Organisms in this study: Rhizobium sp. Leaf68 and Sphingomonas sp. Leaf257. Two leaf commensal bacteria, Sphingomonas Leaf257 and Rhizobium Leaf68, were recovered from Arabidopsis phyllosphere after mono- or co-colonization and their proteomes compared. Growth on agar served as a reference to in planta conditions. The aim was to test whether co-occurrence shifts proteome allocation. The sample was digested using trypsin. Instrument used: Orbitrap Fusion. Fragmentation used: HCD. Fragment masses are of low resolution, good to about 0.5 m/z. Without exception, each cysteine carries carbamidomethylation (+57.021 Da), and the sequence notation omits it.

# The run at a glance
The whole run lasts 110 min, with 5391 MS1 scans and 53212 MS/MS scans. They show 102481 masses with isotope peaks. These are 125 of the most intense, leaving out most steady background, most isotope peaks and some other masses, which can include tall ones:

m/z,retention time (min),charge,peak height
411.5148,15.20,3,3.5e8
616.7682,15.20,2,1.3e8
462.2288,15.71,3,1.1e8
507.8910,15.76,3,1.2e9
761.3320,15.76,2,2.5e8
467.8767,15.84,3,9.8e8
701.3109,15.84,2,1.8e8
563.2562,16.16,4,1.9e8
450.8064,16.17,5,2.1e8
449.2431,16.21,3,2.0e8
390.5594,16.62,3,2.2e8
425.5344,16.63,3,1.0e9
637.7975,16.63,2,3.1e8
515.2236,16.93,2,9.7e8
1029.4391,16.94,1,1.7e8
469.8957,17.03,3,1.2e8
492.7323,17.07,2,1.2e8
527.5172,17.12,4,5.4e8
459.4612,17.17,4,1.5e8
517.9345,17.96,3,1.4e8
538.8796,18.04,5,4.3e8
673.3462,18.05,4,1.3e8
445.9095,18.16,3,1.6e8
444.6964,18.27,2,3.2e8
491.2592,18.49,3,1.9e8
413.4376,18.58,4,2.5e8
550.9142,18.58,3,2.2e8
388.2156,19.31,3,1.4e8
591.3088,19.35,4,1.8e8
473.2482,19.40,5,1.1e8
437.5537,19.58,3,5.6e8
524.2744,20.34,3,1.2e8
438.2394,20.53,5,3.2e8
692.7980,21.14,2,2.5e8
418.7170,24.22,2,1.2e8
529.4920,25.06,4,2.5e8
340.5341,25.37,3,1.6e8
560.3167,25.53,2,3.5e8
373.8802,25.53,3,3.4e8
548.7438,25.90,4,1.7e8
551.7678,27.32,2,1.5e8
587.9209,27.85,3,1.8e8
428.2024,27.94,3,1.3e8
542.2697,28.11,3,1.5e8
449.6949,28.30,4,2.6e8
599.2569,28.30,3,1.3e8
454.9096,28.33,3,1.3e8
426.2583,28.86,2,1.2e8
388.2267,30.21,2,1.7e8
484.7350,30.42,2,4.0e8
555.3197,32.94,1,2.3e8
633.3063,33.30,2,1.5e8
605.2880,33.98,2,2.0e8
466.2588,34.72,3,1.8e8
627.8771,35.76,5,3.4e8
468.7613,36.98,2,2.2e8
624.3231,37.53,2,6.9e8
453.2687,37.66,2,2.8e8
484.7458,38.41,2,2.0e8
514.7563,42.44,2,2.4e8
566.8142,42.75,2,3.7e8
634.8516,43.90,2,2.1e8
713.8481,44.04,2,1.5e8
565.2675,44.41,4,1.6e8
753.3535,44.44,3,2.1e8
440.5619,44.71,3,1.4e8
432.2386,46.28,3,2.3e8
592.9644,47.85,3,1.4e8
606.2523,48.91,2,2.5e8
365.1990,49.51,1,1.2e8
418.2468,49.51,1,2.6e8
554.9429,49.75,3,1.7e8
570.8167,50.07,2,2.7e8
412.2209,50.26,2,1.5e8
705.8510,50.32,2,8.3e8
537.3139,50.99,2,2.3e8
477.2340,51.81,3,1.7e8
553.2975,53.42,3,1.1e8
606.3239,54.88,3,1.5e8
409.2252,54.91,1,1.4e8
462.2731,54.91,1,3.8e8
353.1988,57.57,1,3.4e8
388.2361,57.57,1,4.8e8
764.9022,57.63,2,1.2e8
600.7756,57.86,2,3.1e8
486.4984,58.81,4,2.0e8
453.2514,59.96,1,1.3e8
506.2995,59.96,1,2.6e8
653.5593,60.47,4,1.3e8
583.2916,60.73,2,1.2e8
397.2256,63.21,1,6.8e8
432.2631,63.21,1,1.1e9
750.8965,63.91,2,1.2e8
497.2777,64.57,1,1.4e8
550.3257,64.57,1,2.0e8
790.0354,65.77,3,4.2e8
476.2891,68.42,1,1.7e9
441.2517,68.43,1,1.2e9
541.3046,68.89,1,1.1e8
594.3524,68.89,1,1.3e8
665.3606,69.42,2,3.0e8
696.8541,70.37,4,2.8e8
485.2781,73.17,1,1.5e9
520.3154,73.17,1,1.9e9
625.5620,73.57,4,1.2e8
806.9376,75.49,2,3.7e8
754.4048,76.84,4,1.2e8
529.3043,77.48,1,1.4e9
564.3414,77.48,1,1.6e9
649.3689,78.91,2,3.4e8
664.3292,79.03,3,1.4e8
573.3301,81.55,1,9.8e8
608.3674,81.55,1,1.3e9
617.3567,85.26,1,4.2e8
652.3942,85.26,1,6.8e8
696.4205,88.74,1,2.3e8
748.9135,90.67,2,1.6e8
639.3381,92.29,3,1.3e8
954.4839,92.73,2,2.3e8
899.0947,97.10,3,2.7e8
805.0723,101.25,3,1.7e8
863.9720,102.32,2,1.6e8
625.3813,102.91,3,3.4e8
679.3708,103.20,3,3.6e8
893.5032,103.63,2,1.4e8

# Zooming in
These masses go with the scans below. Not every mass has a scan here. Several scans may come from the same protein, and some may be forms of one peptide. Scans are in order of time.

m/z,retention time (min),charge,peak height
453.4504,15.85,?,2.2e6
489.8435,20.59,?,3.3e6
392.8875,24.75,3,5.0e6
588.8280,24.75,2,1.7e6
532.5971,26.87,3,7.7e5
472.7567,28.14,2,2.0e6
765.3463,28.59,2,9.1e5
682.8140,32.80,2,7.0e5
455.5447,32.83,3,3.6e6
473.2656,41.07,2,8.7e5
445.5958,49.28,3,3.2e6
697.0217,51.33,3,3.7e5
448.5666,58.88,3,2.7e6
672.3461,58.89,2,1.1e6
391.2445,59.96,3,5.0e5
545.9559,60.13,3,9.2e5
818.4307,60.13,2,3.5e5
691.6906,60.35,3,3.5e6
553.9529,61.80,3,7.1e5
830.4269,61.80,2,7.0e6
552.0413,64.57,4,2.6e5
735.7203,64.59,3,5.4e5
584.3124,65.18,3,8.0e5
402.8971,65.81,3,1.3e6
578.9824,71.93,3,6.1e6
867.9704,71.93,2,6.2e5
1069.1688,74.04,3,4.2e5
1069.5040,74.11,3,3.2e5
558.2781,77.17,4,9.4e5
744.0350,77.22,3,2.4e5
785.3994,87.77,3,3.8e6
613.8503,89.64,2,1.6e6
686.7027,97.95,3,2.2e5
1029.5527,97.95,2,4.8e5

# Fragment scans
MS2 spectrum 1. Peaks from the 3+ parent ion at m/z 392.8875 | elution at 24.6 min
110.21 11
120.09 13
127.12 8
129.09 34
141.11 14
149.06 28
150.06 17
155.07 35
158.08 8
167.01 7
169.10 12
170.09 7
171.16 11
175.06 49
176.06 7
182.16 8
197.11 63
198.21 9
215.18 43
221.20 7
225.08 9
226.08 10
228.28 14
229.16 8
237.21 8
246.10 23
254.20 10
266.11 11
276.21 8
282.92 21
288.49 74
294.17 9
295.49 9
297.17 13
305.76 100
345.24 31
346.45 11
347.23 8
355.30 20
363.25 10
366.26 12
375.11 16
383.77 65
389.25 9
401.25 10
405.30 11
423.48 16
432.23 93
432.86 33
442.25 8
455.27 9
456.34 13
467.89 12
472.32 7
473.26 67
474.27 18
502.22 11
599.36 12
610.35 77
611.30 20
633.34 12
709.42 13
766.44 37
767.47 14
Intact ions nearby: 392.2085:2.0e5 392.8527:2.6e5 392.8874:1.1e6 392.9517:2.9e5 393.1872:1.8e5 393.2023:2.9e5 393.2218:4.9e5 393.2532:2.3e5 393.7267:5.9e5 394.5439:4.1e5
Identified fragments: 175.06 = y1, 246.10 = y2, 345.24 = y3, 473.26 = y4, 610.35 = y5, 305.76 = y5(2+), 709.42 = y6, 355.30 = y6(2+), 766.44 = y7, 383.77 = y7(2+), 432.23 = y8(2+), 288.49 = y8(3+), 467.89 = y9(2+), 502.22 = b10(2+), 455.27 = y4-H2O, 225.08 = b2-H2O, 215.18 = a2, 237.21 = y4(2+) or y6(3+), 110.21 = immonium H, 474.27 = y4 iso1, 611.30 = y5 iso1, 767.47 = y7 iso1
Proposed sequence: EIAPGVHQVAR - 99%
Protein: Mannose-1-phosphate guanylyltransferase/mannose-6-phosphate isomerase (N4G62_09370, A0ABU5LR96, Sphingomonas sanguinis)

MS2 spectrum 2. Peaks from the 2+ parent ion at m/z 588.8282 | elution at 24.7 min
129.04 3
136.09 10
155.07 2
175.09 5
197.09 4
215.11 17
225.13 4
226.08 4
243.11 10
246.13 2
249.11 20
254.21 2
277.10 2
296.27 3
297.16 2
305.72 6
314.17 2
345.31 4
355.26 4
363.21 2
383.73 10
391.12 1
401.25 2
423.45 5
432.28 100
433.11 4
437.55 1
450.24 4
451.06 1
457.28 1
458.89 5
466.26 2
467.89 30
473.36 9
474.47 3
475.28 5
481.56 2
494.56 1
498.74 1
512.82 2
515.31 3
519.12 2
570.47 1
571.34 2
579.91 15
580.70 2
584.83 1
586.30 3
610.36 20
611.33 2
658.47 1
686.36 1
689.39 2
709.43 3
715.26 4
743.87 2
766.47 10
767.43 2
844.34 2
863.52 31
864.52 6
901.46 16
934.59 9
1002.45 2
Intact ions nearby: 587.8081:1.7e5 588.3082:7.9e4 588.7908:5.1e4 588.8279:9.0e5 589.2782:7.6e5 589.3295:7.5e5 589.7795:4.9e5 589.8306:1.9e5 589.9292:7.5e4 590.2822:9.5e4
The same neutral mass as scan 1, at another charge and at about the same time. Recurring here: that scan's y5, y5(2+), y6, y6(2+), y7, y7(2+), y8(2+) and y9(2+).
Identified fragments: 175.09 = y1, 246.13 = y2, 345.31 = y3, 473.36 = y4, 610.36 = y5, 305.72 = y5(2+), 709.43 = y6, 355.26 = y6(2+), 766.47 = y7, 383.73 = y7(2+), 863.52 = y8, 432.28 = y8(2+), 934.59 = y9, 467.89 = y9(2+), 243.11 = b2, 1002.45 = b10, 225.13 = b2-H2O, 296.27 = b3-H2O, 450.24 = b5-H2O, 215.11 = a2, 579.91 = p-H2O(2+), 451.06 = b5-H2O iso1, 474.47 = y4 iso1, 611.33 = y5 iso1, 767.43 = y7 iso1, 864.52 = y8 iso1
Proposed sequence: EIAPGVHQVAR - 99%
Protein: Mannose-1-phosphate guanylyltransferase/mannose-6-phosphate isomerase (N4G62_09370, A0ABU5LR96, Sphingomonas sanguinis)

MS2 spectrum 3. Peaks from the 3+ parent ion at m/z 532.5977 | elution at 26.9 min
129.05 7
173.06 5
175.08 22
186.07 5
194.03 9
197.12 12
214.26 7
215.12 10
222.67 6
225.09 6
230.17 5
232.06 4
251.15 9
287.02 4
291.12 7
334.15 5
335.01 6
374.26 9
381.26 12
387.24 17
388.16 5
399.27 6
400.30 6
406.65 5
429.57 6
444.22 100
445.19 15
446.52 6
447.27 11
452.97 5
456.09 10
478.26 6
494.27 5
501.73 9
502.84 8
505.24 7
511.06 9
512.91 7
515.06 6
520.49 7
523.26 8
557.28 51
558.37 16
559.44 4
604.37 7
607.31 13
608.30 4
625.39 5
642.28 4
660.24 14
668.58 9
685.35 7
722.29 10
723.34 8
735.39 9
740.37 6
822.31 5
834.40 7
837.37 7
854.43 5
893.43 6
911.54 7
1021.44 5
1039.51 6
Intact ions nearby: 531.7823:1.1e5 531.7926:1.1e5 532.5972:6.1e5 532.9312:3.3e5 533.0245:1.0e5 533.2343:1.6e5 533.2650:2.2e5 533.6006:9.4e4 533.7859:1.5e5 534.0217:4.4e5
Identified fragments: 175.08 = y1, 387.24 = y3, 194.03 = y3(2+), 444.22 = y4, 557.28 = y5, 685.35 = y6, 399.27 = b3, 625.39 = b5, 740.37 = b6, 854.43 = b7, 911.54 = b8, 456.09 = b8(2+), 1039.51 = b9, 520.49 = b9(2+), 225.09 = b2-H2O, 381.26 = b3-H2O, 478.26 = b4-H2O, 607.31 = b5-H2O, 722.29 = b6-H2O, 893.43 = b8-H2O, 447.27 = b8-H2O(2+), 1021.44 = b9-H2O, 215.12 = a2, 388.16 = y3 iso1, 445.19 = y4 iso1, 558.37 = y5 iso1
Proposed sequence: EIRPEDNGQLGPDR - 99%
Protein: Phosphomethylpyrimidine synthase (thiC, A0A7Y7URC4, Sphingomonas sanguinis)

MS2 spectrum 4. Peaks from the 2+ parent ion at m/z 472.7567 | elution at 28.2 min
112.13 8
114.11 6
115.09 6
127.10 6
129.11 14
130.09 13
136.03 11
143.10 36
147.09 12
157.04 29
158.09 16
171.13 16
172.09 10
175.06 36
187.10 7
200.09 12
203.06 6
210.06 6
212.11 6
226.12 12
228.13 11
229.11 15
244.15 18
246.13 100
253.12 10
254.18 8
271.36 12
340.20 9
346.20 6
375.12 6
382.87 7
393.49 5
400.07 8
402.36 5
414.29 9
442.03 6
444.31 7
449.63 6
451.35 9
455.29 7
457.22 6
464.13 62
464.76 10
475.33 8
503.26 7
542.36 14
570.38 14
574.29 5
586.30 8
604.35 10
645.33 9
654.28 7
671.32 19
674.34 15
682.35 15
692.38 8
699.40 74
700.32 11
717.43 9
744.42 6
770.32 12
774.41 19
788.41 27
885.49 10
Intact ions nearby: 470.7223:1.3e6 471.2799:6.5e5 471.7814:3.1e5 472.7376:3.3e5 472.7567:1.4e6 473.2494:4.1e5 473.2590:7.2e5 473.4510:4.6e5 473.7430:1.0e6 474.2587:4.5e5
Identified fragments: 175.06 = y1, 246.13 = y2, 375.12 = y3, 674.34 = y5, 788.41 = y6, 271.36 = b2, 457.22 = b3, 570.38 = b4, 699.40 = b5, 770.32 = b6, 157.04 = y1-H2O, 228.13 = y2-H2O, 229.11 = y2-NH3, 253.12 = b2-H2O, 682.35 = b5-NH3, 129.11 = a1, 464.13 = p-H2O(2+), 700.32 = b5 iso1
Proposed sequence: RNWIEAR - 95%
Protein: Phosphomethylpyrimidine synthase (thiC, A0A7Y7URC4, Sphingomonas sanguinis)

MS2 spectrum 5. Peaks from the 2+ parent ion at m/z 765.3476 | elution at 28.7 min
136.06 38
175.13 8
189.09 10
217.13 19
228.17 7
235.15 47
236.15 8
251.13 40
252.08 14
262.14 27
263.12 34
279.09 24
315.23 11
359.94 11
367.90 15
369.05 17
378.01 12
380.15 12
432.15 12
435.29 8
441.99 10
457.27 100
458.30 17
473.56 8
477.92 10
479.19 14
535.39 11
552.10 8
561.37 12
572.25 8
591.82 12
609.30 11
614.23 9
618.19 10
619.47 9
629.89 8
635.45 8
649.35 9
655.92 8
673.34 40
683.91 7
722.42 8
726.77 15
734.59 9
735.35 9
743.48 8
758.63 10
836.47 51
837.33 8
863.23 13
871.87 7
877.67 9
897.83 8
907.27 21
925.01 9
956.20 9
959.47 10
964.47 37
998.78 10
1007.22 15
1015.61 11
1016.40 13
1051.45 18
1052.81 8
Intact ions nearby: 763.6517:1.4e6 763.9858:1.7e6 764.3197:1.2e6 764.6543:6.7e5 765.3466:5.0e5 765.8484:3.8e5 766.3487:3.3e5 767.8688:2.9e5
Identified fragments: 175.13 = y1, 457.27 = y4, 572.25 = y5, 673.34 = y6, 836.47 = y7, 907.27 = y8, 964.47 = y9, 1051.45 = y10, 263.12 = b2, 378.01 = b3, 479.19 = b4, 228.17 = y2-H2O, 235.15 = a2, 136.06 = immonium Y, 458.30 = y4 iso1, 837.33 = y7 iso1
Proposed sequence: VYDTSGAYTDPNAR - 99%
Protein: Phosphomethylpyrimidine synthase (thiC, A0A7Y7URC4, Sphingomonas sanguinis)

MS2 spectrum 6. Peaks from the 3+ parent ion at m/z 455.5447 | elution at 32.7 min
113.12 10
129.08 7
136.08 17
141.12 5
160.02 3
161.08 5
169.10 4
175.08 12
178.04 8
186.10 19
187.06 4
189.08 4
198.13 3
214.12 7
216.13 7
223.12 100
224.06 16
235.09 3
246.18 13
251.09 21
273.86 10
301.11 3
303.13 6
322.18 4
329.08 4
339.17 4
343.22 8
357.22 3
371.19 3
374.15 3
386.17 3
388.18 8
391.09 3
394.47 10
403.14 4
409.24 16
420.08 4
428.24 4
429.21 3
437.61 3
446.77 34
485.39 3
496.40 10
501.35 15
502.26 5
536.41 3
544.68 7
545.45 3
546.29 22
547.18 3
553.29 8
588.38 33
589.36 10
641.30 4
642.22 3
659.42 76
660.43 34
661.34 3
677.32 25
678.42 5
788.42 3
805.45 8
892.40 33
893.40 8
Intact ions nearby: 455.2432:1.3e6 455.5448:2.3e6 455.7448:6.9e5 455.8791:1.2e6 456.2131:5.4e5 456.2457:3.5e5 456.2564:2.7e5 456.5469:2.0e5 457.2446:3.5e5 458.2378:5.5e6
Identified fragments: 175.08 = y1, 246.18 = y2, 409.24 = y3, 546.29 = y4, 273.86 = y4(2+), 677.32 = y5, 339.17 = y5(2+), 805.45 = y6, 403.14 = y6(2+), 892.40 = y7, 446.77 = y7(2+), 496.40 = y8(2+), 553.29 = y9(2+), 129.08 = b2, 374.15 = b4, 659.42 = y5-H2O, 136.08 = immonium Y, 547.18 = y4 iso1, 660.43 = y5-H2O iso1, 678.42 = y5 iso1, 893.40 = y7 iso1
Proposed sequence: AGMNVSQMHYAR - 99%
Protein: a variant or close relative of Phosphomethylpyrimidine synthase (thiC, A0A7Y7URC4, Sphingomonas sanguinis)

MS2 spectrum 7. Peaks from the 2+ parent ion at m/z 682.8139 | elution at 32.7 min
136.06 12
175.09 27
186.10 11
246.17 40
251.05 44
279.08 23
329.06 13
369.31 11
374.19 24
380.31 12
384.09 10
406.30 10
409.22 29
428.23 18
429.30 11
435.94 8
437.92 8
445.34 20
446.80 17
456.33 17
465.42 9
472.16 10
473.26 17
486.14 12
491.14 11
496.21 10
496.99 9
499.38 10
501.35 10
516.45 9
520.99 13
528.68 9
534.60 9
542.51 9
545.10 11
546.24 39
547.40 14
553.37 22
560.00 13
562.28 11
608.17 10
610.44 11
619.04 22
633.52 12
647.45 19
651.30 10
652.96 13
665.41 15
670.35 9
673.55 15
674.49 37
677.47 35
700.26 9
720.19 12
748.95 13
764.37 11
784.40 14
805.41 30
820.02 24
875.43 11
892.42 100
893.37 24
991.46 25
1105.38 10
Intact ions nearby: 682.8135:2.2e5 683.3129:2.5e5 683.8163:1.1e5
Same neutral mass as scan 6, in a different charge state and at about the same time. Recurring here: scan 6's y3, y4, y5, y6, y7, y7(2+), y8(2+) and y9(2+).
Identified fragments: 175.09 = y1, 246.17 = y2, 409.22 = y3, 546.24 = y4, 677.47 = y5, 805.41 = y6, 892.42 = y7, 446.80 = y7(2+), 991.46 = y8, 496.21 = y8(2+), 553.37 = y9(2+), 619.04 = y10(2+), 647.45 = y11(2+), 374.19 = b4, 473.26 = b5, 875.43 = y7-NH3, 670.35 = b7-H2O, 136.06 = immonium Y, 547.40 = y4 iso1, 893.37 = y7 iso1
Proposed sequence: AGMNVSQMHYAR - 99%
Protein: a variant or close relative of Phosphomethylpyrimidine synthase (thiC, A0A7Y7URC4, Sphingomonas sanguinis)

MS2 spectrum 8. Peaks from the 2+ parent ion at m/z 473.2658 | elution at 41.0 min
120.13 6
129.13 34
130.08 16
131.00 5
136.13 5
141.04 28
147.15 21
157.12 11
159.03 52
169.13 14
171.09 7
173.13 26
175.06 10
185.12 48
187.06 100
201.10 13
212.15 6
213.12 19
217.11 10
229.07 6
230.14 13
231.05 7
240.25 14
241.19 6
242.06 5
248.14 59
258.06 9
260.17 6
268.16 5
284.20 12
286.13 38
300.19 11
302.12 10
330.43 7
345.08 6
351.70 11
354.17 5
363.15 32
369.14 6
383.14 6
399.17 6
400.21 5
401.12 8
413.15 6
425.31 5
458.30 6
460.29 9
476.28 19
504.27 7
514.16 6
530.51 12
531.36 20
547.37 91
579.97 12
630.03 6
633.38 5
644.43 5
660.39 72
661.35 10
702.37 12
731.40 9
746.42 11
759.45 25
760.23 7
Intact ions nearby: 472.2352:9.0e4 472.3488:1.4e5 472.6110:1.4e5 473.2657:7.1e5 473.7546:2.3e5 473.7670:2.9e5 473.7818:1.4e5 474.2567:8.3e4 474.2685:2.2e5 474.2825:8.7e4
Identified fragments: 147.15 = y1, 248.14 = y2, 363.15 = y3, 476.28 = y4, 547.37 = y5, 660.39 = y6, 759.45 = y7, 187.06 = b2, 286.13 = b3, 399.17 = b4, 129.13 = y1-H2O, 230.14 = y2-H2O, 345.08 = y3-H2O, 458.30 = y4-H2O, 169.13 = b2-H2O, 268.16 = b3-H2O, 159.03 = a2, 258.06 = a3, 661.35 = y6 iso1
Proposed sequence: GEVLAIDTK - 99%
Protein: Mannose-1-phosphate guanylyltransferase/mannose-6-phosphate isomerase (N4G62_09370, A0ABU5LR96, Sphingomonas sanguinis)

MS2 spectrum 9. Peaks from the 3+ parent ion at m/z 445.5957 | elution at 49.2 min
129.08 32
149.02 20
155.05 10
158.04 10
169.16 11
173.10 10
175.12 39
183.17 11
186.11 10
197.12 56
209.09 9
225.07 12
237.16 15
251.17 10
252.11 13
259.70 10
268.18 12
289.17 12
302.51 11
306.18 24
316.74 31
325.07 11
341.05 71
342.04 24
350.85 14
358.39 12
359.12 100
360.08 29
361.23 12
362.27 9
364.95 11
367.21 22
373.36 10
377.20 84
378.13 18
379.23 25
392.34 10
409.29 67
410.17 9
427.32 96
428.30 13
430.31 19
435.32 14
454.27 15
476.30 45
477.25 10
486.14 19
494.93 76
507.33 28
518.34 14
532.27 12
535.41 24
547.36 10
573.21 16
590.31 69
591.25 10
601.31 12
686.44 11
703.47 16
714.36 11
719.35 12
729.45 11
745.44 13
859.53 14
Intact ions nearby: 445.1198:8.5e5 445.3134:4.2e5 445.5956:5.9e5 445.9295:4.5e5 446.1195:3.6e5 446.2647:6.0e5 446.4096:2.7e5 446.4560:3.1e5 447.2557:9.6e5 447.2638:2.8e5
Identified fragments: 175.12 = y1, 306.18 = y2, 377.20 = y3, 476.30 = y4, 590.31 = y5, 703.47 = y6, 547.36 = y10(2+), 379.23 = b3, 535.41 = b5, 268.18 = b5(2+), 316.74 = b6(2+), 745.44 = b7, 373.36 = b7(2+), 859.53 = b8, 430.31 = b8(2+), 289.17 = y2-NH3, 359.12 = y3-H2O, 518.34 = b5-NH3, 360.08 = y3-H2O iso1, 378.13 = y3 iso1, 477.25 = y4 iso1, 591.25 = y5 iso1
Proposed sequence: KIHVGPLNVAMR - 99%
Protein: Phosphomethylpyrimidine synthase (thiC, A0A7Y7URC4, Sphingomonas sanguinis)

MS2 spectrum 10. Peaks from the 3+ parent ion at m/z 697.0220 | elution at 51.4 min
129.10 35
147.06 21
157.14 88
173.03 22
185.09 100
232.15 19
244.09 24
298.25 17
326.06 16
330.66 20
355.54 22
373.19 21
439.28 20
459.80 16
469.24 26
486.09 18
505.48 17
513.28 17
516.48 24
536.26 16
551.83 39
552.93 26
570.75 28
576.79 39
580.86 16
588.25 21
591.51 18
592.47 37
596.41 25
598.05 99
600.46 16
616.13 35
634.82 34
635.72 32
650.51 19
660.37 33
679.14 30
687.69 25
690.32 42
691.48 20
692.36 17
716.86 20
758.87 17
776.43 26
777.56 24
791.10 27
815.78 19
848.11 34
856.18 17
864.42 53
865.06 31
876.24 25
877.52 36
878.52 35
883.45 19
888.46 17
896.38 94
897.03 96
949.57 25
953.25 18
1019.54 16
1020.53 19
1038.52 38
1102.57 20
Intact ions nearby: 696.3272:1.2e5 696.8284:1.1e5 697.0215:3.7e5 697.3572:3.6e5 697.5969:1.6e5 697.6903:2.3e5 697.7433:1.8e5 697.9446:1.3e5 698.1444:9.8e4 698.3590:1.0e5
Identified fragments: 232.15 = y2, 660.37 = y6, 330.66 = y6(2+), 876.24 = y8, 1102.57 = y10, 551.83 = y10(2+), 791.10 = y14(2+), 848.11 = y15(2+), 896.38 = y16(2+), 598.05 = y16(3+), 953.25 = y17(2+), 185.09 = b2, 298.25 = b3, 157.14 = a2 or y1-H2O
Proposed sequence: AIIPNNINHPESEPM(ox)AIGR - 99%
Protein: Phosphomethylpyrimidine synthase (thiC, A0A7Y7URC4, Sphingomonas sanguinis)

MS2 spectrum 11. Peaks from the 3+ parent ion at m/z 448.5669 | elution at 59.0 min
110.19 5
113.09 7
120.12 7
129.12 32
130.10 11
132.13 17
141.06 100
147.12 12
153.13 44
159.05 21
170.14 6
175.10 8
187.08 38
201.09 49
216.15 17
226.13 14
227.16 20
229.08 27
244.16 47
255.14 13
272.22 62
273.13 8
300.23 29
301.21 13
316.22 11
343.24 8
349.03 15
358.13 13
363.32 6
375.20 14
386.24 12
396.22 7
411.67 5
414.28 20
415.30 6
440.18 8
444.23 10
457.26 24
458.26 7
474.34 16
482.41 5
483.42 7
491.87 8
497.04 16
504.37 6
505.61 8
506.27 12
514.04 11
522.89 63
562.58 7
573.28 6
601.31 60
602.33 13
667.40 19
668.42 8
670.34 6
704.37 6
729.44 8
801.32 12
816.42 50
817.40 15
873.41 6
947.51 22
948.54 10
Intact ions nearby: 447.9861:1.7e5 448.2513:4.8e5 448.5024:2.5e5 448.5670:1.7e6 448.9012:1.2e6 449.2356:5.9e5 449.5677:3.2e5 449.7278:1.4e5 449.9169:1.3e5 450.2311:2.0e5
Identified fragments: 147.12 = y1, 244.16 = y2, 375.20 = y3, 504.37 = y4, 601.31 = y5, 729.44 = y6, 816.42 = y7, 947.51 = y8, 474.34 = y8(2+), 522.89 = y9(2+), 349.03 = y9(3+), 300.23 = b2, 129.12 = y1-H2O, 226.13 = y2-H2O, 227.16 = y2-NH3, 358.13 = y3-NH3, 363.32 = b6-H2O(2+), 272.22 = a2, 159.05 = immonium W, 602.33 = y5 iso1, 817.40 = y7 iso1, 948.54 = y8 iso1
Proposed sequence: LWPMSKPEMPK - 99%
Protein: Mannose-1-phosphate guanylyltransferase/mannose-6-phosphate isomerase (N4G62_09370, A0ABU5LR96, Sphingomonas sanguinis)

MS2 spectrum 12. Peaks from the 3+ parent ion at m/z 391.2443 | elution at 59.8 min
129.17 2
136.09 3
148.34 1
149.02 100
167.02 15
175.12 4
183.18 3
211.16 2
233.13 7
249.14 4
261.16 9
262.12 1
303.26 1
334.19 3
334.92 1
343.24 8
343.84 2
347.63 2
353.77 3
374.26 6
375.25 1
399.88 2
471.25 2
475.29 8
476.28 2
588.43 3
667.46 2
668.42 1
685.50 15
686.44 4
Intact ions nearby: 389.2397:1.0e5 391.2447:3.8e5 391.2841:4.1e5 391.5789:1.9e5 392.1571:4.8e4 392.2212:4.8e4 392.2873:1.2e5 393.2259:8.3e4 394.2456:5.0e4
Identified fragments: 175.12 = y1, 475.29 = y4, 588.43 = y5, 685.50 = y6, 343.24 = y6(2+), 211.16 = b2, 183.18 = a2, 261.16 = y7-H2O(3+) or y7-NH3(3+), 136.09 = immonium Y, 476.28 = y4 iso1, 686.44 = y6 iso1
Proposed sequence: LPYIPLTAKR - 99%
Protein: Phosphomethylpyrimidine synthase (thiC, A0A7Y7URC4, Sphingomonas sanguinis)

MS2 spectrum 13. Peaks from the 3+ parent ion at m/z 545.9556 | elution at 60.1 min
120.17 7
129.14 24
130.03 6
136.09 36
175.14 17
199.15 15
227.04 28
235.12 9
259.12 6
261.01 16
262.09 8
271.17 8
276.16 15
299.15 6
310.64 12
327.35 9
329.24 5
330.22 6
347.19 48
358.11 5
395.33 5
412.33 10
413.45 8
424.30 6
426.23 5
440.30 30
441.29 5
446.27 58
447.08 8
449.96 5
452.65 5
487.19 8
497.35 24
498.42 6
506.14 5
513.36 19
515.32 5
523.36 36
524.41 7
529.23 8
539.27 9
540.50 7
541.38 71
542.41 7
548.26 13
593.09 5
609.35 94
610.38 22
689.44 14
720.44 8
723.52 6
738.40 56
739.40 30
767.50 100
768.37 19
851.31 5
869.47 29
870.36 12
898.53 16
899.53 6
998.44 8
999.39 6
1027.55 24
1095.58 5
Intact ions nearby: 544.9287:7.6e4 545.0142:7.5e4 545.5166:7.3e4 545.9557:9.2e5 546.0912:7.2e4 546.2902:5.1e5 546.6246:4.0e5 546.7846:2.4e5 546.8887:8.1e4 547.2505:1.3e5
Identified fragments: 175.14 = y1, 276.16 = y2, 347.19 = y3, 446.27 = y4, 609.35 = y5, 738.40 = y6, 869.47 = y7, 998.44 = y8, 1095.58 = y9, 548.26 = y9(2+), 327.35 = b3, 440.30 = b4, 541.38 = b5, 271.17 = b5(2+), 767.50 = b7, 898.53 = b8, 449.96 = b8(2+), 1027.55 = b9, 259.12 = y2-NH3, 329.24 = y3-H2O, 330.22 = y3-NH3, 720.44 = y6-H2O, 426.23 = y7-H2O(2+), 523.36 = b5-H2O, 129.14 = a1, 299.15 = a3, 412.33 = a4, 513.36 = a5, 136.09 = immonium Y, 441.29 = b4 iso1, 447.08 = y4 iso1, 542.41 = b5 iso1, 610.38 = y5 iso1, 739.40 = y6 iso1, 768.37 = b7 iso1, 870.36 = y7 iso1, 899.53 = b8 iso1, 999.39 = y8 iso1
Proposed sequence: RGIITPEMEYVATR - 99%
Protein: Phosphomethylpyrimidine synthase (thiC, A0A7Y7URC4, Sphingomonas sanguinis)

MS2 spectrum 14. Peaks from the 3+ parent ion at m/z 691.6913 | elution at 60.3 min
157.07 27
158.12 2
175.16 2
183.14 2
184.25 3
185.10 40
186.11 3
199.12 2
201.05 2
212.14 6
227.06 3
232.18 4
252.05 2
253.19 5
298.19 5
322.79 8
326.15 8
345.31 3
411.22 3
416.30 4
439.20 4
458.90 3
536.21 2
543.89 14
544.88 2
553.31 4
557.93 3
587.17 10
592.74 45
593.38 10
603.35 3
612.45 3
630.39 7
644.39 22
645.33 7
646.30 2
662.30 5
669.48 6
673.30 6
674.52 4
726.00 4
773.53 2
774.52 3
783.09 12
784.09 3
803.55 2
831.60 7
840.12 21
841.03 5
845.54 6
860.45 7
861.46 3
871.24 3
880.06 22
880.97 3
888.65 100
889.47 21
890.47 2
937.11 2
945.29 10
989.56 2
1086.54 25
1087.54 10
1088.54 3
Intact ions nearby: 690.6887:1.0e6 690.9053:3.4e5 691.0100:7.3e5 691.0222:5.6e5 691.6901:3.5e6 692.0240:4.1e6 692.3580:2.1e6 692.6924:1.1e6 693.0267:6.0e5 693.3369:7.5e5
Relative to scan 10, this peptide measures about 15.99 Da lighter. Shared peaks include scan 10's b2, b3 and y2. Shifted by that mass, divided by the ion's charge: that scan's y6 to 644.39, y8 to 860.45, y10 to 1086.54, y10(2+) to 543.89, y14(2+) to 783.09.
Identified fragments: 175.16 = y1, 232.18 = y2, 345.31 = y3, 416.30 = y4, 644.39 = y6, 773.53 = y7, 860.45 = y8, 989.56 = y9, 1086.54 = y10, 543.89 = y10(2+), 612.45 = y11(2+), 669.48 = y12(2+), 726.00 = y13(2+), 783.09 = y14(2+), 840.12 = y15(2+), 888.65 = y16(2+), 592.74 = y16(3+), 945.29 = y17(2+), 185.10 = b2, 298.19 = b3, 157.07 = a2 or y1-H2O, 645.33 = y6 iso1, 861.46 = y8 iso1, 1087.54 = y10 iso1
Proposed sequence: AIIPNNINHPESEPMAIGR - 99%
Protein: Phosphomethylpyrimidine synthase (thiC, A0A7Y7URC4, Sphingomonas sanguinis)

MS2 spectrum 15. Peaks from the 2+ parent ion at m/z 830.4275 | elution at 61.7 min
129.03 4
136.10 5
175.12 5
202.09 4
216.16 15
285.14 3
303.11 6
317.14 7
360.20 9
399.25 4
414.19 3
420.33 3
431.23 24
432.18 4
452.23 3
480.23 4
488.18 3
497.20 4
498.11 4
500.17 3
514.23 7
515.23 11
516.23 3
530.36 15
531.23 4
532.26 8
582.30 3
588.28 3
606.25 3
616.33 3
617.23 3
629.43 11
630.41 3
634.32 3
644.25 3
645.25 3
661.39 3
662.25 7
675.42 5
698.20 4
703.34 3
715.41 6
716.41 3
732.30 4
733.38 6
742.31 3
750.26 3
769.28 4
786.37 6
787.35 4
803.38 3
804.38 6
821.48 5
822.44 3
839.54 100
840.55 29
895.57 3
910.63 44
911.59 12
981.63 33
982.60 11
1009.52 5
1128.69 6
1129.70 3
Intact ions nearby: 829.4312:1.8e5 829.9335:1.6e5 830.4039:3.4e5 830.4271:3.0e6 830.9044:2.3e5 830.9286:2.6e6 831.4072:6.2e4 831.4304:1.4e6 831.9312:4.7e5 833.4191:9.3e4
Identified fragments: 175.12 = y1, 360.20 = y3, 431.23 = y4, 530.36 = y5, 629.43 = y6, 839.54 = y8, 420.33 = y8(2+), 910.63 = y9, 981.63 = y10, 1128.69 = y11, 216.16 = b2, 532.26 = b5, 750.26 = b7, 414.19 = y4-NH3, 399.25 = b4-H2O, 514.23 = b5-H2O, 515.23 = b5-NH3, 661.39 = b6-H2O, 662.25 = b6-NH3, 732.30 = b7-H2O, 733.38 = b7-NH3, 803.38 = b8-H2O, 804.38 = b8-NH3, 432.18 = y4 iso1, 516.23 = b5-NH3 iso1, 531.23 = y5 iso1, 630.41 = y6 iso1, 840.55 = y8 iso1, 911.59 = y9 iso1, 982.60 = y10 iso1, 1129.70 = y11 iso1
Proposed sequence: TNSNDFAAPIVVAGQR - 99%
Protein: Mannose-1-phosphate guanylyltransferase/mannose-6-phosphate isomerase (N4G62_09370, A0ABU5LR96, Sphingomonas sanguinis)

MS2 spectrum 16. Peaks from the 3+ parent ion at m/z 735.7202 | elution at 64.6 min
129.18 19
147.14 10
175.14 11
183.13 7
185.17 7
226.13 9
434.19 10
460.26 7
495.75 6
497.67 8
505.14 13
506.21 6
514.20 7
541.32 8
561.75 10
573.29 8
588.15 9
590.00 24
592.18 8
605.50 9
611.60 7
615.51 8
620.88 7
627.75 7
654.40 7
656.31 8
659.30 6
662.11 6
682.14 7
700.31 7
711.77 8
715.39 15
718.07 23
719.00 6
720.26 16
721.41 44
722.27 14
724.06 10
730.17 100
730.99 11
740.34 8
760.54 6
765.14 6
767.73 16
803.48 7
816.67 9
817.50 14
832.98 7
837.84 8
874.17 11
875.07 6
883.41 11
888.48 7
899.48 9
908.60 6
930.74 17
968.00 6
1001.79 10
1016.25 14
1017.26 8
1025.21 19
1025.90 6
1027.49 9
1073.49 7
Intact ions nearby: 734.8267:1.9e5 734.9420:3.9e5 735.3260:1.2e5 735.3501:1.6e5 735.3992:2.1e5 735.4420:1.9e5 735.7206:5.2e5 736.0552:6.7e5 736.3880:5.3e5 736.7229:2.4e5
Relative to scan 13, this peptide measures about 569.29 Da heavier. The peaks in common include that scan's b5, b9 and y1. Moved by the same mass, divided by the ion's charge: that scan's y9(2+) to 832.98 (y14(2+) here).
Identified fragments: 175.14 = y1, 588.15 = y5, 590.00 = y10(2+), 654.40 = y11(2+), 720.26 = y12(2+), 832.98 = y14(2+), 883.41 = y15(2+), 1025.21 = y18(2+), 541.32 = b5, 1027.49 = b9, 514.20 = b9(2+), 874.17 = b15(2+), 899.48 = y8-NH3, 129.18 = a1, 1016.25 = b18(2+) or y18-H2O(2+)
Proposed sequence: RGIITPEMEYVATRENLGR - 99%
Protein: Phosphomethylpyrimidine synthase (thiC, A0A7Y7URC4, Sphingomonas sanguinis)

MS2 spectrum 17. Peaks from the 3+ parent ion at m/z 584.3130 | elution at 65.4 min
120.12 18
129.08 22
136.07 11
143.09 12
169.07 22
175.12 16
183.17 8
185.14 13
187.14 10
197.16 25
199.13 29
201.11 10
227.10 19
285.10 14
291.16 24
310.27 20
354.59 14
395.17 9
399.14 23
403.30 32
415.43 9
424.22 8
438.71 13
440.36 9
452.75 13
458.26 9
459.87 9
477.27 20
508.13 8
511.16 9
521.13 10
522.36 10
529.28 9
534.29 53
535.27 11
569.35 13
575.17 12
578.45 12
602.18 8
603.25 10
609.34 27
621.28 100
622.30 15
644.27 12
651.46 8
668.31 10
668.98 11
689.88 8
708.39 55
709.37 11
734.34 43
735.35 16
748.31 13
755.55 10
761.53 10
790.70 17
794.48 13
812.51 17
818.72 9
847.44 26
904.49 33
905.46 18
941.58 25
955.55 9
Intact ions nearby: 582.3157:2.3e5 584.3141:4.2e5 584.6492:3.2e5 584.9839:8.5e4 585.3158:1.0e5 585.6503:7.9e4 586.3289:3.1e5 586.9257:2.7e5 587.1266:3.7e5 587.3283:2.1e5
Identified fragments: 175.12 = y1, 477.27 = y5, 534.29 = y6, 621.28 = y7, 734.34 = y8, 847.44 = y9, 424.22 = y9(2+), 285.10 = b2, 143.09 = b2(2+), 399.14 = b3, 708.39 = b6, 403.30 = b7(2+), 904.49 = b8, 452.75 = b8(2+), 603.25 = y7-H2O, 120.12 = a1, 609.34 = b5 or b11(2+), 578.45 = p-H2O(3+), 535.27 = y6 iso1, 622.30 = y7 iso1, 709.37 = b6 iso1, 735.35 = y8 iso1, 905.46 = b8 iso1
Proposed sequence: M(ox)HNPIVPVILSGGSGTR - 99%
Protein: Mannose-1-phosphate guanylyltransferase/mannose-6-phosphate isomerase (N4G62_09370, A0ABU5LR96, Sphingomonas sanguinis)

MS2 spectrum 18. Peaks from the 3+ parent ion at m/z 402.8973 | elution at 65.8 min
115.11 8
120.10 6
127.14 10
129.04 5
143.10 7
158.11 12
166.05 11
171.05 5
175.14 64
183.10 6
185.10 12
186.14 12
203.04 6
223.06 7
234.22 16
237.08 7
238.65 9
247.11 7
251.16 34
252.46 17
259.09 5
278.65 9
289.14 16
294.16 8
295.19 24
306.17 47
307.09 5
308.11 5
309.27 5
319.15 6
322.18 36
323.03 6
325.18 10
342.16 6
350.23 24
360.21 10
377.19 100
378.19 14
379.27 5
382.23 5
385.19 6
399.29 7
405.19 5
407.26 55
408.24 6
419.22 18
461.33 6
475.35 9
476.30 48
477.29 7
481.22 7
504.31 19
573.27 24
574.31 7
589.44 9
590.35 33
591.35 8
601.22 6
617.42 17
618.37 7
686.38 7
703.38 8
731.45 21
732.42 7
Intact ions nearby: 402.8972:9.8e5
Compared with scan 9, this peptide measures about 128.10 Da lighter. The peaks in common include that scan's y1, y2, y3, y4, y5 and y6. Moved by the same mass: that scan's b3 to 251.16 (b2 here), b5 to 407.26 (b4 here), b7 to 617.42 (b6 here), b8 to 731.45 (b7 here).
Identified fragments: 175.14 = y1, 306.17 = y2, 377.19 = y3, 476.30 = y4, 238.65 = y4(2+), 590.35 = y5, 703.38 = y6, 251.16 = b2, 350.23 = b3, 407.26 = b4, 504.31 = b5, 617.42 = b6, 731.45 = b7, 158.11 = y1-NH3, 289.14 = y2-NH3, 360.21 = y3-NH3, 573.27 = y5-NH3, 686.38 = y6-NH3, 322.18 = a3, 378.19 = y3 iso1, 408.24 = b4 iso1, 477.29 = y4 iso1, 574.31 = y5-NH3 iso1, 591.35 = y5 iso1, 618.37 = b6 iso1, 732.42 = b7 iso1
Proposed sequence: IHVGPLNVAMR - 99%
Protein: Phosphomethylpyrimidine synthase (thiC, A0A7Y7URC4, Sphingomonas sanguinis)

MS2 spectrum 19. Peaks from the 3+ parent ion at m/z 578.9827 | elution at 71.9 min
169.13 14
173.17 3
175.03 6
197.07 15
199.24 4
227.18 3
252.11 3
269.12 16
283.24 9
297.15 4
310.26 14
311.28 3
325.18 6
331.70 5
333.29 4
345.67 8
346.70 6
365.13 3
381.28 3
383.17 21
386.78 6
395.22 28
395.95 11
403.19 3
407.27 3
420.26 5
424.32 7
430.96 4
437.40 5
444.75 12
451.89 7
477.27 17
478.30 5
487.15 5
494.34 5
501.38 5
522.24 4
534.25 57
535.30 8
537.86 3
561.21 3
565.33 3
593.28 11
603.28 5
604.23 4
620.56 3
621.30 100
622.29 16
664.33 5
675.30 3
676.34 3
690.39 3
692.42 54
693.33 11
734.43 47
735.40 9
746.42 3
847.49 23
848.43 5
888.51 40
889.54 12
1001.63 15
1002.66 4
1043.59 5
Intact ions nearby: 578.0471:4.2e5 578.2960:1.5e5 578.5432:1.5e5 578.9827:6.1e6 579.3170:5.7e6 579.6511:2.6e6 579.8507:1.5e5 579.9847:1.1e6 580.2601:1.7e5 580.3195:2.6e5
Against scan 17, the neutral mass is about 15.99 Da lighter. The peaks in common include that scan's y5, y6, y7, y8, y9 and y9(2+). Shifted by that mass, divided by the ion's charge: that scan's b2 to 269.12, b3 to 383.17, b6 to 692.42, b7(2+) to 395.22, b8 to 888.51.
Identified fragments: 333.29 = y3, 420.26 = y4, 477.27 = y5, 534.25 = y6, 621.30 = y7, 734.43 = y8, 847.49 = y9, 424.32 = y9(2+), 1043.59 = y11, 522.24 = y11(2+), 269.12 = b2, 383.17 = b3, 593.28 = b5, 297.15 = b5(2+), 692.42 = b6, 395.22 = b7(2+), 888.51 = b8, 444.75 = b8(2+), 1001.63 = b9, 501.38 = b9(2+), 403.19 = y4-NH3, 603.28 = y7-H2O, 365.13 = b3-H2O, 565.33 = a5, 478.30 = y5 iso1, 535.30 = y6 iso1, 622.29 = y7 iso1, 693.33 = b6 iso1, 735.40 = y8 iso1, 848.43 = y9 iso1, 889.54 = b8 iso1, 1002.66 = b9 iso1
Proposed sequence: MHNPIVPVILSGGSGTR - 99%
Protein: Mannose-1-phosphate guanylyltransferase/mannose-6-phosphate isomerase (N4G62_09370, A0ABU5LR96, Sphingomonas sanguinis)

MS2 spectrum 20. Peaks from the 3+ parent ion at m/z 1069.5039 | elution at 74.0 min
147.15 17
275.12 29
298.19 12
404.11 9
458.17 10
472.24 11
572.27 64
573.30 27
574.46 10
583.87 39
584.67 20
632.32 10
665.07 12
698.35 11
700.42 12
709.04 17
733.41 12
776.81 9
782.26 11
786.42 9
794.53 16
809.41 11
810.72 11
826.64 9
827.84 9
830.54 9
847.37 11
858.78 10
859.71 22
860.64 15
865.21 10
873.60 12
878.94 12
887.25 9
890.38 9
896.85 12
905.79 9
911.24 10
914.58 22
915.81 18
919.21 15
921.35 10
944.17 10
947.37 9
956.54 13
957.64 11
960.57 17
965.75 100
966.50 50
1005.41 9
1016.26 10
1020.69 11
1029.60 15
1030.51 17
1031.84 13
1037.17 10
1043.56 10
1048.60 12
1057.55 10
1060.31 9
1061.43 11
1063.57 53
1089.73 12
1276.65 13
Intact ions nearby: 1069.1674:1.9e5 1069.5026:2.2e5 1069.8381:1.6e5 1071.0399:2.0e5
Identified fragments: 147.15 = y1, 275.12 = y3, 572.27 = y6, 786.42 = y8, 914.58 = y9, 1029.60 = y10, 583.87 = y11(2+), 709.04 = y13(2+), 859.71 = y16(2+), 965.75 = y18(2+), 733.41 = b5, 847.37 = b6, 960.57 = b7, 830.54 = b14(2+), 1030.51 = b8-NH3, 573.30 = y6 iso1
Proposed sequence: WRDQFNLSLDPDTAESYHDQTLPAEGAK via the M+2 peak - 98%
Protein: Phosphomethylpyrimidine synthase (thiC, A0A7Y7URC4, Sphingomonas sanguinis)

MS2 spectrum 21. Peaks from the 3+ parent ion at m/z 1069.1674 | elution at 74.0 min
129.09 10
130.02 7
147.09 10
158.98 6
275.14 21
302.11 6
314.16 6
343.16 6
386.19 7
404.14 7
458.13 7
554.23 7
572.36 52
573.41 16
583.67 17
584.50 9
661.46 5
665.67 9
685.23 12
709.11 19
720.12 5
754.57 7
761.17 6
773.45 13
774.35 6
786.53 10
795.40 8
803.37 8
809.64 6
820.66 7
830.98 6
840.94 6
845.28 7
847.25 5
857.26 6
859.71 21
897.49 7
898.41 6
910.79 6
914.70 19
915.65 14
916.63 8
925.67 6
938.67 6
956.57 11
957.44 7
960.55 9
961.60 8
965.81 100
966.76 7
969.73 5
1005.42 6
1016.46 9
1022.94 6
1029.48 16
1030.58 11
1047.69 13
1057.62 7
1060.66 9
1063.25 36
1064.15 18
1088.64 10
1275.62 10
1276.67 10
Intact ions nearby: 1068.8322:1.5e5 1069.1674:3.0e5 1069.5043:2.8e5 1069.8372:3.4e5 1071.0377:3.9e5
Identified fragments: 147.09 = y1, 275.14 = y3, 404.14 = y4, 572.36 = y6, 786.53 = y8, 914.70 = y9, 1029.48 = y10, 665.67 = y12(2+), 709.11 = y13(2+), 773.45 = y14(2+), 859.71 = y16(2+), 965.81 = y18(2+), 1022.94 = y19(2+), 343.16 = b2, 458.13 = b3, 847.25 = b6, 960.55 = b7, 1275.62 = b10, 938.67 = b16(2+), 1088.64 = b18(2+), 129.09 = y1-H2O, 386.19 = y4-H2O, 554.23 = y6-H2O, 897.49 = y9-NH3, 956.57 = y18-H2O(2+), 1063.25 = p-H2O(3+), 573.41 = y6 iso1, 915.65 = y9 iso1, 1030.58 = y10 iso1, 1276.67 = b10 iso1
Proposed sequence: WRDQFNLSLDPDTAESYHDQTLPAEGAK via the M+1 peak - 98%
Protein: Phosphomethylpyrimidine synthase (thiC, A0A7Y7URC4, Sphingomonas sanguinis)

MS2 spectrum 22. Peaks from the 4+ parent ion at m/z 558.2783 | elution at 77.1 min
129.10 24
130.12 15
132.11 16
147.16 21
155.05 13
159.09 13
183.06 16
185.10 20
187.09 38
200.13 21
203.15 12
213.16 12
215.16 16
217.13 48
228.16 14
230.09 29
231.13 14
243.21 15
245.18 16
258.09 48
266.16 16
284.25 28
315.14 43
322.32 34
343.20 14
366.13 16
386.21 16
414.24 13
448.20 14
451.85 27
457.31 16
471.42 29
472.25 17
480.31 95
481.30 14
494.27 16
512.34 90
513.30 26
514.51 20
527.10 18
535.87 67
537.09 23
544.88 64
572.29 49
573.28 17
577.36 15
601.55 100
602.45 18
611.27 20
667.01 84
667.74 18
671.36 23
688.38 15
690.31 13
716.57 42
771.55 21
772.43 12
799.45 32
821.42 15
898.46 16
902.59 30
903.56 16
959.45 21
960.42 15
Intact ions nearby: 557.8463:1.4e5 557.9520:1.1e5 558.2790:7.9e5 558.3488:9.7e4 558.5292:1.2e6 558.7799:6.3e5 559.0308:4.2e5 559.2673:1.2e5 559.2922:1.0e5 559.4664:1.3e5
Identified fragments: 147.16 = y1, 284.25 = y2, 512.34 = y4, 611.27 = y5, 902.59 = y8, 451.85 = y8(2+), 959.45 = y9, 480.31 = y9(2+), 544.88 = y10(2+), 601.55 = y11(2+), 667.01 = y12(2+), 716.57 = y13(2+), 258.09 = b2, 457.31 = b4, 572.29 = b5, 671.36 = b6, 799.45 = b7, 898.46 = b8, 494.27 = y4-H2O, 230.09 = a2, 159.09 = immonium W, 513.30 = y4 iso1, 573.28 = b5 iso1, 903.56 = y8 iso1, 960.42 = y9 iso1
Proposed sequence: AWAQDVQVMIEGPGHVPMHK - 99%
Protein: Phosphomethylpyrimidine synthase (thiC, A0A7Y7URC4, Sphingomonas sanguinis)

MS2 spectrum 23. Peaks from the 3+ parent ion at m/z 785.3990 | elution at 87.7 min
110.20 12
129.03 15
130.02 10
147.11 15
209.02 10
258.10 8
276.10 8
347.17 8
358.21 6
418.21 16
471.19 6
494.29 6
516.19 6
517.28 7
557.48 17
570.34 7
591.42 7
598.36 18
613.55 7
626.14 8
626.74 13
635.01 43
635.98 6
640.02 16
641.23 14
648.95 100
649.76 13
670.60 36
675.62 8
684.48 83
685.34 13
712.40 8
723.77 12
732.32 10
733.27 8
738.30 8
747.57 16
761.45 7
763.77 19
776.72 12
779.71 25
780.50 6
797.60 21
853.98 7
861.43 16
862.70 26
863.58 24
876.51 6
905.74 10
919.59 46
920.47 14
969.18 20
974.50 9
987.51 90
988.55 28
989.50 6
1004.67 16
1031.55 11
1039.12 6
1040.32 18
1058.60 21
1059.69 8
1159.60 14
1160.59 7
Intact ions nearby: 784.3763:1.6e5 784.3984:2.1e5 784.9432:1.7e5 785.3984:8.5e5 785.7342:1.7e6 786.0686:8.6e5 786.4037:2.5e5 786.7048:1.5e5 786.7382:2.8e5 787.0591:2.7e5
Identified fragments: 147.11 = y1, 276.10 = y2, 347.17 = y3, 418.21 = y4, 517.28 = y5, 761.45 = y7, 987.51 = y9, 494.29 = y9(2+), 1058.60 = y10, 598.36 = y11(2+), 747.57 = y14(2+), 876.51 = y16(2+), 732.32 = b6, 861.43 = b7, 974.50 = b8, 1031.55 = b9, 516.19 = b9(2+), 1159.60 = b10, 648.95 = b11(2+), 684.48 = b12(2+), 797.60 = b14(2+), 919.59 = b16(2+), 969.18 = b17(2+), 1004.67 = b18(2+), 1040.32 = b19(2+), 129.03 = y1-H2O, 258.10 = y2-H2O, 738.30 = y14-H2O(2+), 640.02 = b11-H2O(2+), 853.98 = b15-H2O(2+), 723.77 = y19(3+) or b13-H2O(2+), 779.71 = p-H2O(3+), 110.20 = immonium H, 988.55 = y9 iso1, 1059.69 = y10 iso1, 1160.59 = b10 iso1
Proposed sequence: ADRFLEELGQHAPEMLVAAEK - 99%
Protein: Mannose-1-phosphate guanylyltransferase/mannose-6-phosphate isomerase (N4G62_09370, A0ABU5LR96, Sphingomonas sanguinis)

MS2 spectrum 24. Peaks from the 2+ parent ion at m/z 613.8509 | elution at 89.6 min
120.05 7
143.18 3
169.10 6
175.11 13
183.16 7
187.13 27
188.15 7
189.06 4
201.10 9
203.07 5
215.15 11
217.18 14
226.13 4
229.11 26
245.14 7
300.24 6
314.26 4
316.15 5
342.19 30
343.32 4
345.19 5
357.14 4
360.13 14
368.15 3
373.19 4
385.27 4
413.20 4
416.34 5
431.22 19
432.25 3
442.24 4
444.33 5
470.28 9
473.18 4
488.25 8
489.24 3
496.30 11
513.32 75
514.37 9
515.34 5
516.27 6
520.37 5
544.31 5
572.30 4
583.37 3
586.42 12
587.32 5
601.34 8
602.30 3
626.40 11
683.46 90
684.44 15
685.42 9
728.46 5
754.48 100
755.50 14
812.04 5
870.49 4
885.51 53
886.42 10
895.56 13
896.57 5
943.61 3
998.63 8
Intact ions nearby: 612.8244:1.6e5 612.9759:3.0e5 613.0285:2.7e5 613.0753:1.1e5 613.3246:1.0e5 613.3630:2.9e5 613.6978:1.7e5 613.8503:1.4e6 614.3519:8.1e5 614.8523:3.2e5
Identified fragments: 175.11 = y1, 416.34 = y3, 513.32 = y4, 626.40 = y5, 683.46 = y6, 754.48 = y7, 885.51 = y8, 998.63 = y9, 229.11 = b2, 342.19 = b3, 473.18 = b4, 544.31 = b5, 601.34 = b6, 496.30 = y4-NH3, 583.37 = b6-H2O, 201.10 = a2, 314.26 = a3, 516.27 = a5, 514.37 = y4 iso1, 602.30 = b6 iso1, 684.44 = y6 iso1, 755.50 = y7 iso1, 886.42 = y8 iso1
Proposed sequence: IDIMAGLPQIR - 99%
Protein: Phosphomethylpyrimidine synthase (thiC, A0A7Y7URC4, Sphingomonas sanguinis)

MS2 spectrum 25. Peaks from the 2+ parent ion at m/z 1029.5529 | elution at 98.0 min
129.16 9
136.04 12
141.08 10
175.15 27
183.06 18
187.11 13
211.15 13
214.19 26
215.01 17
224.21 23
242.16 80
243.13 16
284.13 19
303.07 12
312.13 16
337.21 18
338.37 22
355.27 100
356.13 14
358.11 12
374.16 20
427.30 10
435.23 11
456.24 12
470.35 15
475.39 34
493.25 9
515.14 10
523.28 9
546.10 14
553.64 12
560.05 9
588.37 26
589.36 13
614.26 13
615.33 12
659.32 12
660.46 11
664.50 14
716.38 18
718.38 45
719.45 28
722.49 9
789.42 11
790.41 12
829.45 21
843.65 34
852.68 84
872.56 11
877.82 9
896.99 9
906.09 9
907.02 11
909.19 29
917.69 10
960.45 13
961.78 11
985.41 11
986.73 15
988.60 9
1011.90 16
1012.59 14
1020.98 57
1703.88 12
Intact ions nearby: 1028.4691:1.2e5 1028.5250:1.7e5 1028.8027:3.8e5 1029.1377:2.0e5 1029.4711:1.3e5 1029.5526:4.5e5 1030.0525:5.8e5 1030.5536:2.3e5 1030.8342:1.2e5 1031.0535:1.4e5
Identified fragments: 175.15 = y1, 303.07 = y2, 374.16 = y3, 475.39 = y4, 588.37 = y5, 716.38 = y6, 829.45 = y7, 960.45 = y8, 1703.88 = y15, 852.68 = y15(2+), 909.19 = y16(2+), 242.16 = b2, 355.27 = b3, 843.65 = y15-H2O(2+), 224.21 = b2-H2O, 337.21 = b3-H2O, 435.23 = b4-NH3, 214.19 = a2, 1020.98 = p-H2O(2+), 356.13 = b3 iso1, 589.36 = y5 iso1
Proposed sequence: QLLPLTSDETMLQLTAQR - 99%
Protein: Mannose-1-phosphate guanylyltransferase/mannose-6-phosphate isomerase (N4G62_09370, A0ABU5LR96, Sphingomonas sanguinis)

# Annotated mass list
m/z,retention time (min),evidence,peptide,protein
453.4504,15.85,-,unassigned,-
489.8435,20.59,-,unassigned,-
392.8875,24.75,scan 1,EIAPGVHQVAR,Mannose-1-phosphate guanylyltransferase/mannose-6-phosphate isomerase (A0ABU5LR96)
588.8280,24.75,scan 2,EIAPGVHQVAR,Mannose-1-phosphate guanylyltransferase/mannose-6-phosphate isomerase (A0ABU5LR96)
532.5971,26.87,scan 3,EIRPEDNGQLGPDR,thiC
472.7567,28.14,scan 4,RNWIEAR,thiC
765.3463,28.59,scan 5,VYDTSGAYTDPNAR,thiC
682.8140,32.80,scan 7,AGMNVSQMHYAR,a variant or close relative of thiC
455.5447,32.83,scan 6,AGMNVSQMHYAR,a variant or close relative of thiC
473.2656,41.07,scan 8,GEVLAIDTK,Mannose-1-phosphate guanylyltransferase/mannose-6-phosphate isomerase (A0ABU5LR96)
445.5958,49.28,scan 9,KIHVGPLNVAMR,thiC
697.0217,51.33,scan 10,AIIPNNINHPESEPM(ox)AIGR,thiC
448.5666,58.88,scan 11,LWPMSKPEMPK,Mannose-1-phosphate guanylyltransferase/mannose-6-phosphate isomerase (A0ABU5LR96)
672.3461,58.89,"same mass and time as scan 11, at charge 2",LWPMSKPEMPK,Mannose-1-phosphate guanylyltransferase/mannose-6-phosphate isomerase (A0ABU5LR96)
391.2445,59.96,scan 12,LPYIPLTAKR,thiC
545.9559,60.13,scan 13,RGIITPEMEYVATR,thiC
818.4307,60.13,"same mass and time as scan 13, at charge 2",RGIITPEMEYVATR,thiC
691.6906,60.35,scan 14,AIIPNNINHPESEPMAIGR,thiC
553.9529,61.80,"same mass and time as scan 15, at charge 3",TNSNDFAAPIVVAGQR,Mannose-1-phosphate guanylyltransferase/mannose-6-phosphate isomerase (A0ABU5LR96)
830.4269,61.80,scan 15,TNSNDFAAPIVVAGQR,Mannose-1-phosphate guanylyltransferase/mannose-6-phosphate isomerase (A0ABU5LR96)
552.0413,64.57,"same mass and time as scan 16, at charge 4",RGIITPEMEYVATRENLGR,thiC
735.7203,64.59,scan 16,RGIITPEMEYVATRENLGR,thiC
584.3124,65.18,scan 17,M(ox)HNPIVPVILSGGSGTR,Mannose-1-phosphate guanylyltransferase/mannose-6-phosphate isomerase (A0ABU5LR96)
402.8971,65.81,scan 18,IHVGPLNVAMR,thiC
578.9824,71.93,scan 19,MHNPIVPVILSGGSGTR,Mannose-1-phosphate guanylyltransferase/mannose-6-phosphate isomerase (A0ABU5LR96)
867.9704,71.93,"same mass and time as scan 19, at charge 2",MHNPIVPVILSGGSGTR,Mannose-1-phosphate guanylyltransferase/mannose-6-phosphate isomerase (A0ABU5LR96)
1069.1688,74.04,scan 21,WRDQFNLSLDPDTAESYHDQTLPAEGAK via the M+1 peak,thiC
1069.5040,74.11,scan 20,WRDQFNLSLDPDTAESYHDQTLPAEGAK via the M+2 peak,thiC
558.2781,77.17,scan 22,AWAQDVQVMIEGPGHVPMHK,thiC
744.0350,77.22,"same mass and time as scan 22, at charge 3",AWAQDVQVMIEGPGHVPMHK,thiC
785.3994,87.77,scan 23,ADRFLEELGQHAPEMLVAAEK,Mannose-1-phosphate guanylyltransferase/mannose-6-phosphate isomerase (A0ABU5LR96)
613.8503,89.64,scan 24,IDIMAGLPQIR,thiC
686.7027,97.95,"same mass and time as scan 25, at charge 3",QLLPLTSDETMLQLTAQR,Mannose-1-phosphate guanylyltransferase/mannose-6-phosphate isomerase (A0ABU5LR96)
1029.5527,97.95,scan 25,QLLPLTSDETMLQLTAQR,Mannose-1-phosphate guanylyltransferase/mannose-6-phosphate isomerase (A0ABU5LR96)

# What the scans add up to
- Scans 1, 2, 8, 11, 15, 17, 19, 23 and 25: 7 peptides of Mannose-1-phosphate guanylyltransferase/mannose-6-phosphate isomerase (N4G62_09370, A0ABU5LR96, Sphingomonas sanguinis). These scans cover residues 1-62, 160-170, 200-220 and 291-299 of its 347 residues.
- Scans 3, 4, 5, 6, 7, 9, 10, 12, 13, 14, 16, 18, 20, 21, 22 and 24: 13 peptides of Phosphomethylpyrimidine synthase (thiC, A0A7Y7URC4, Sphingomonas sanguinis) or of its close relatives.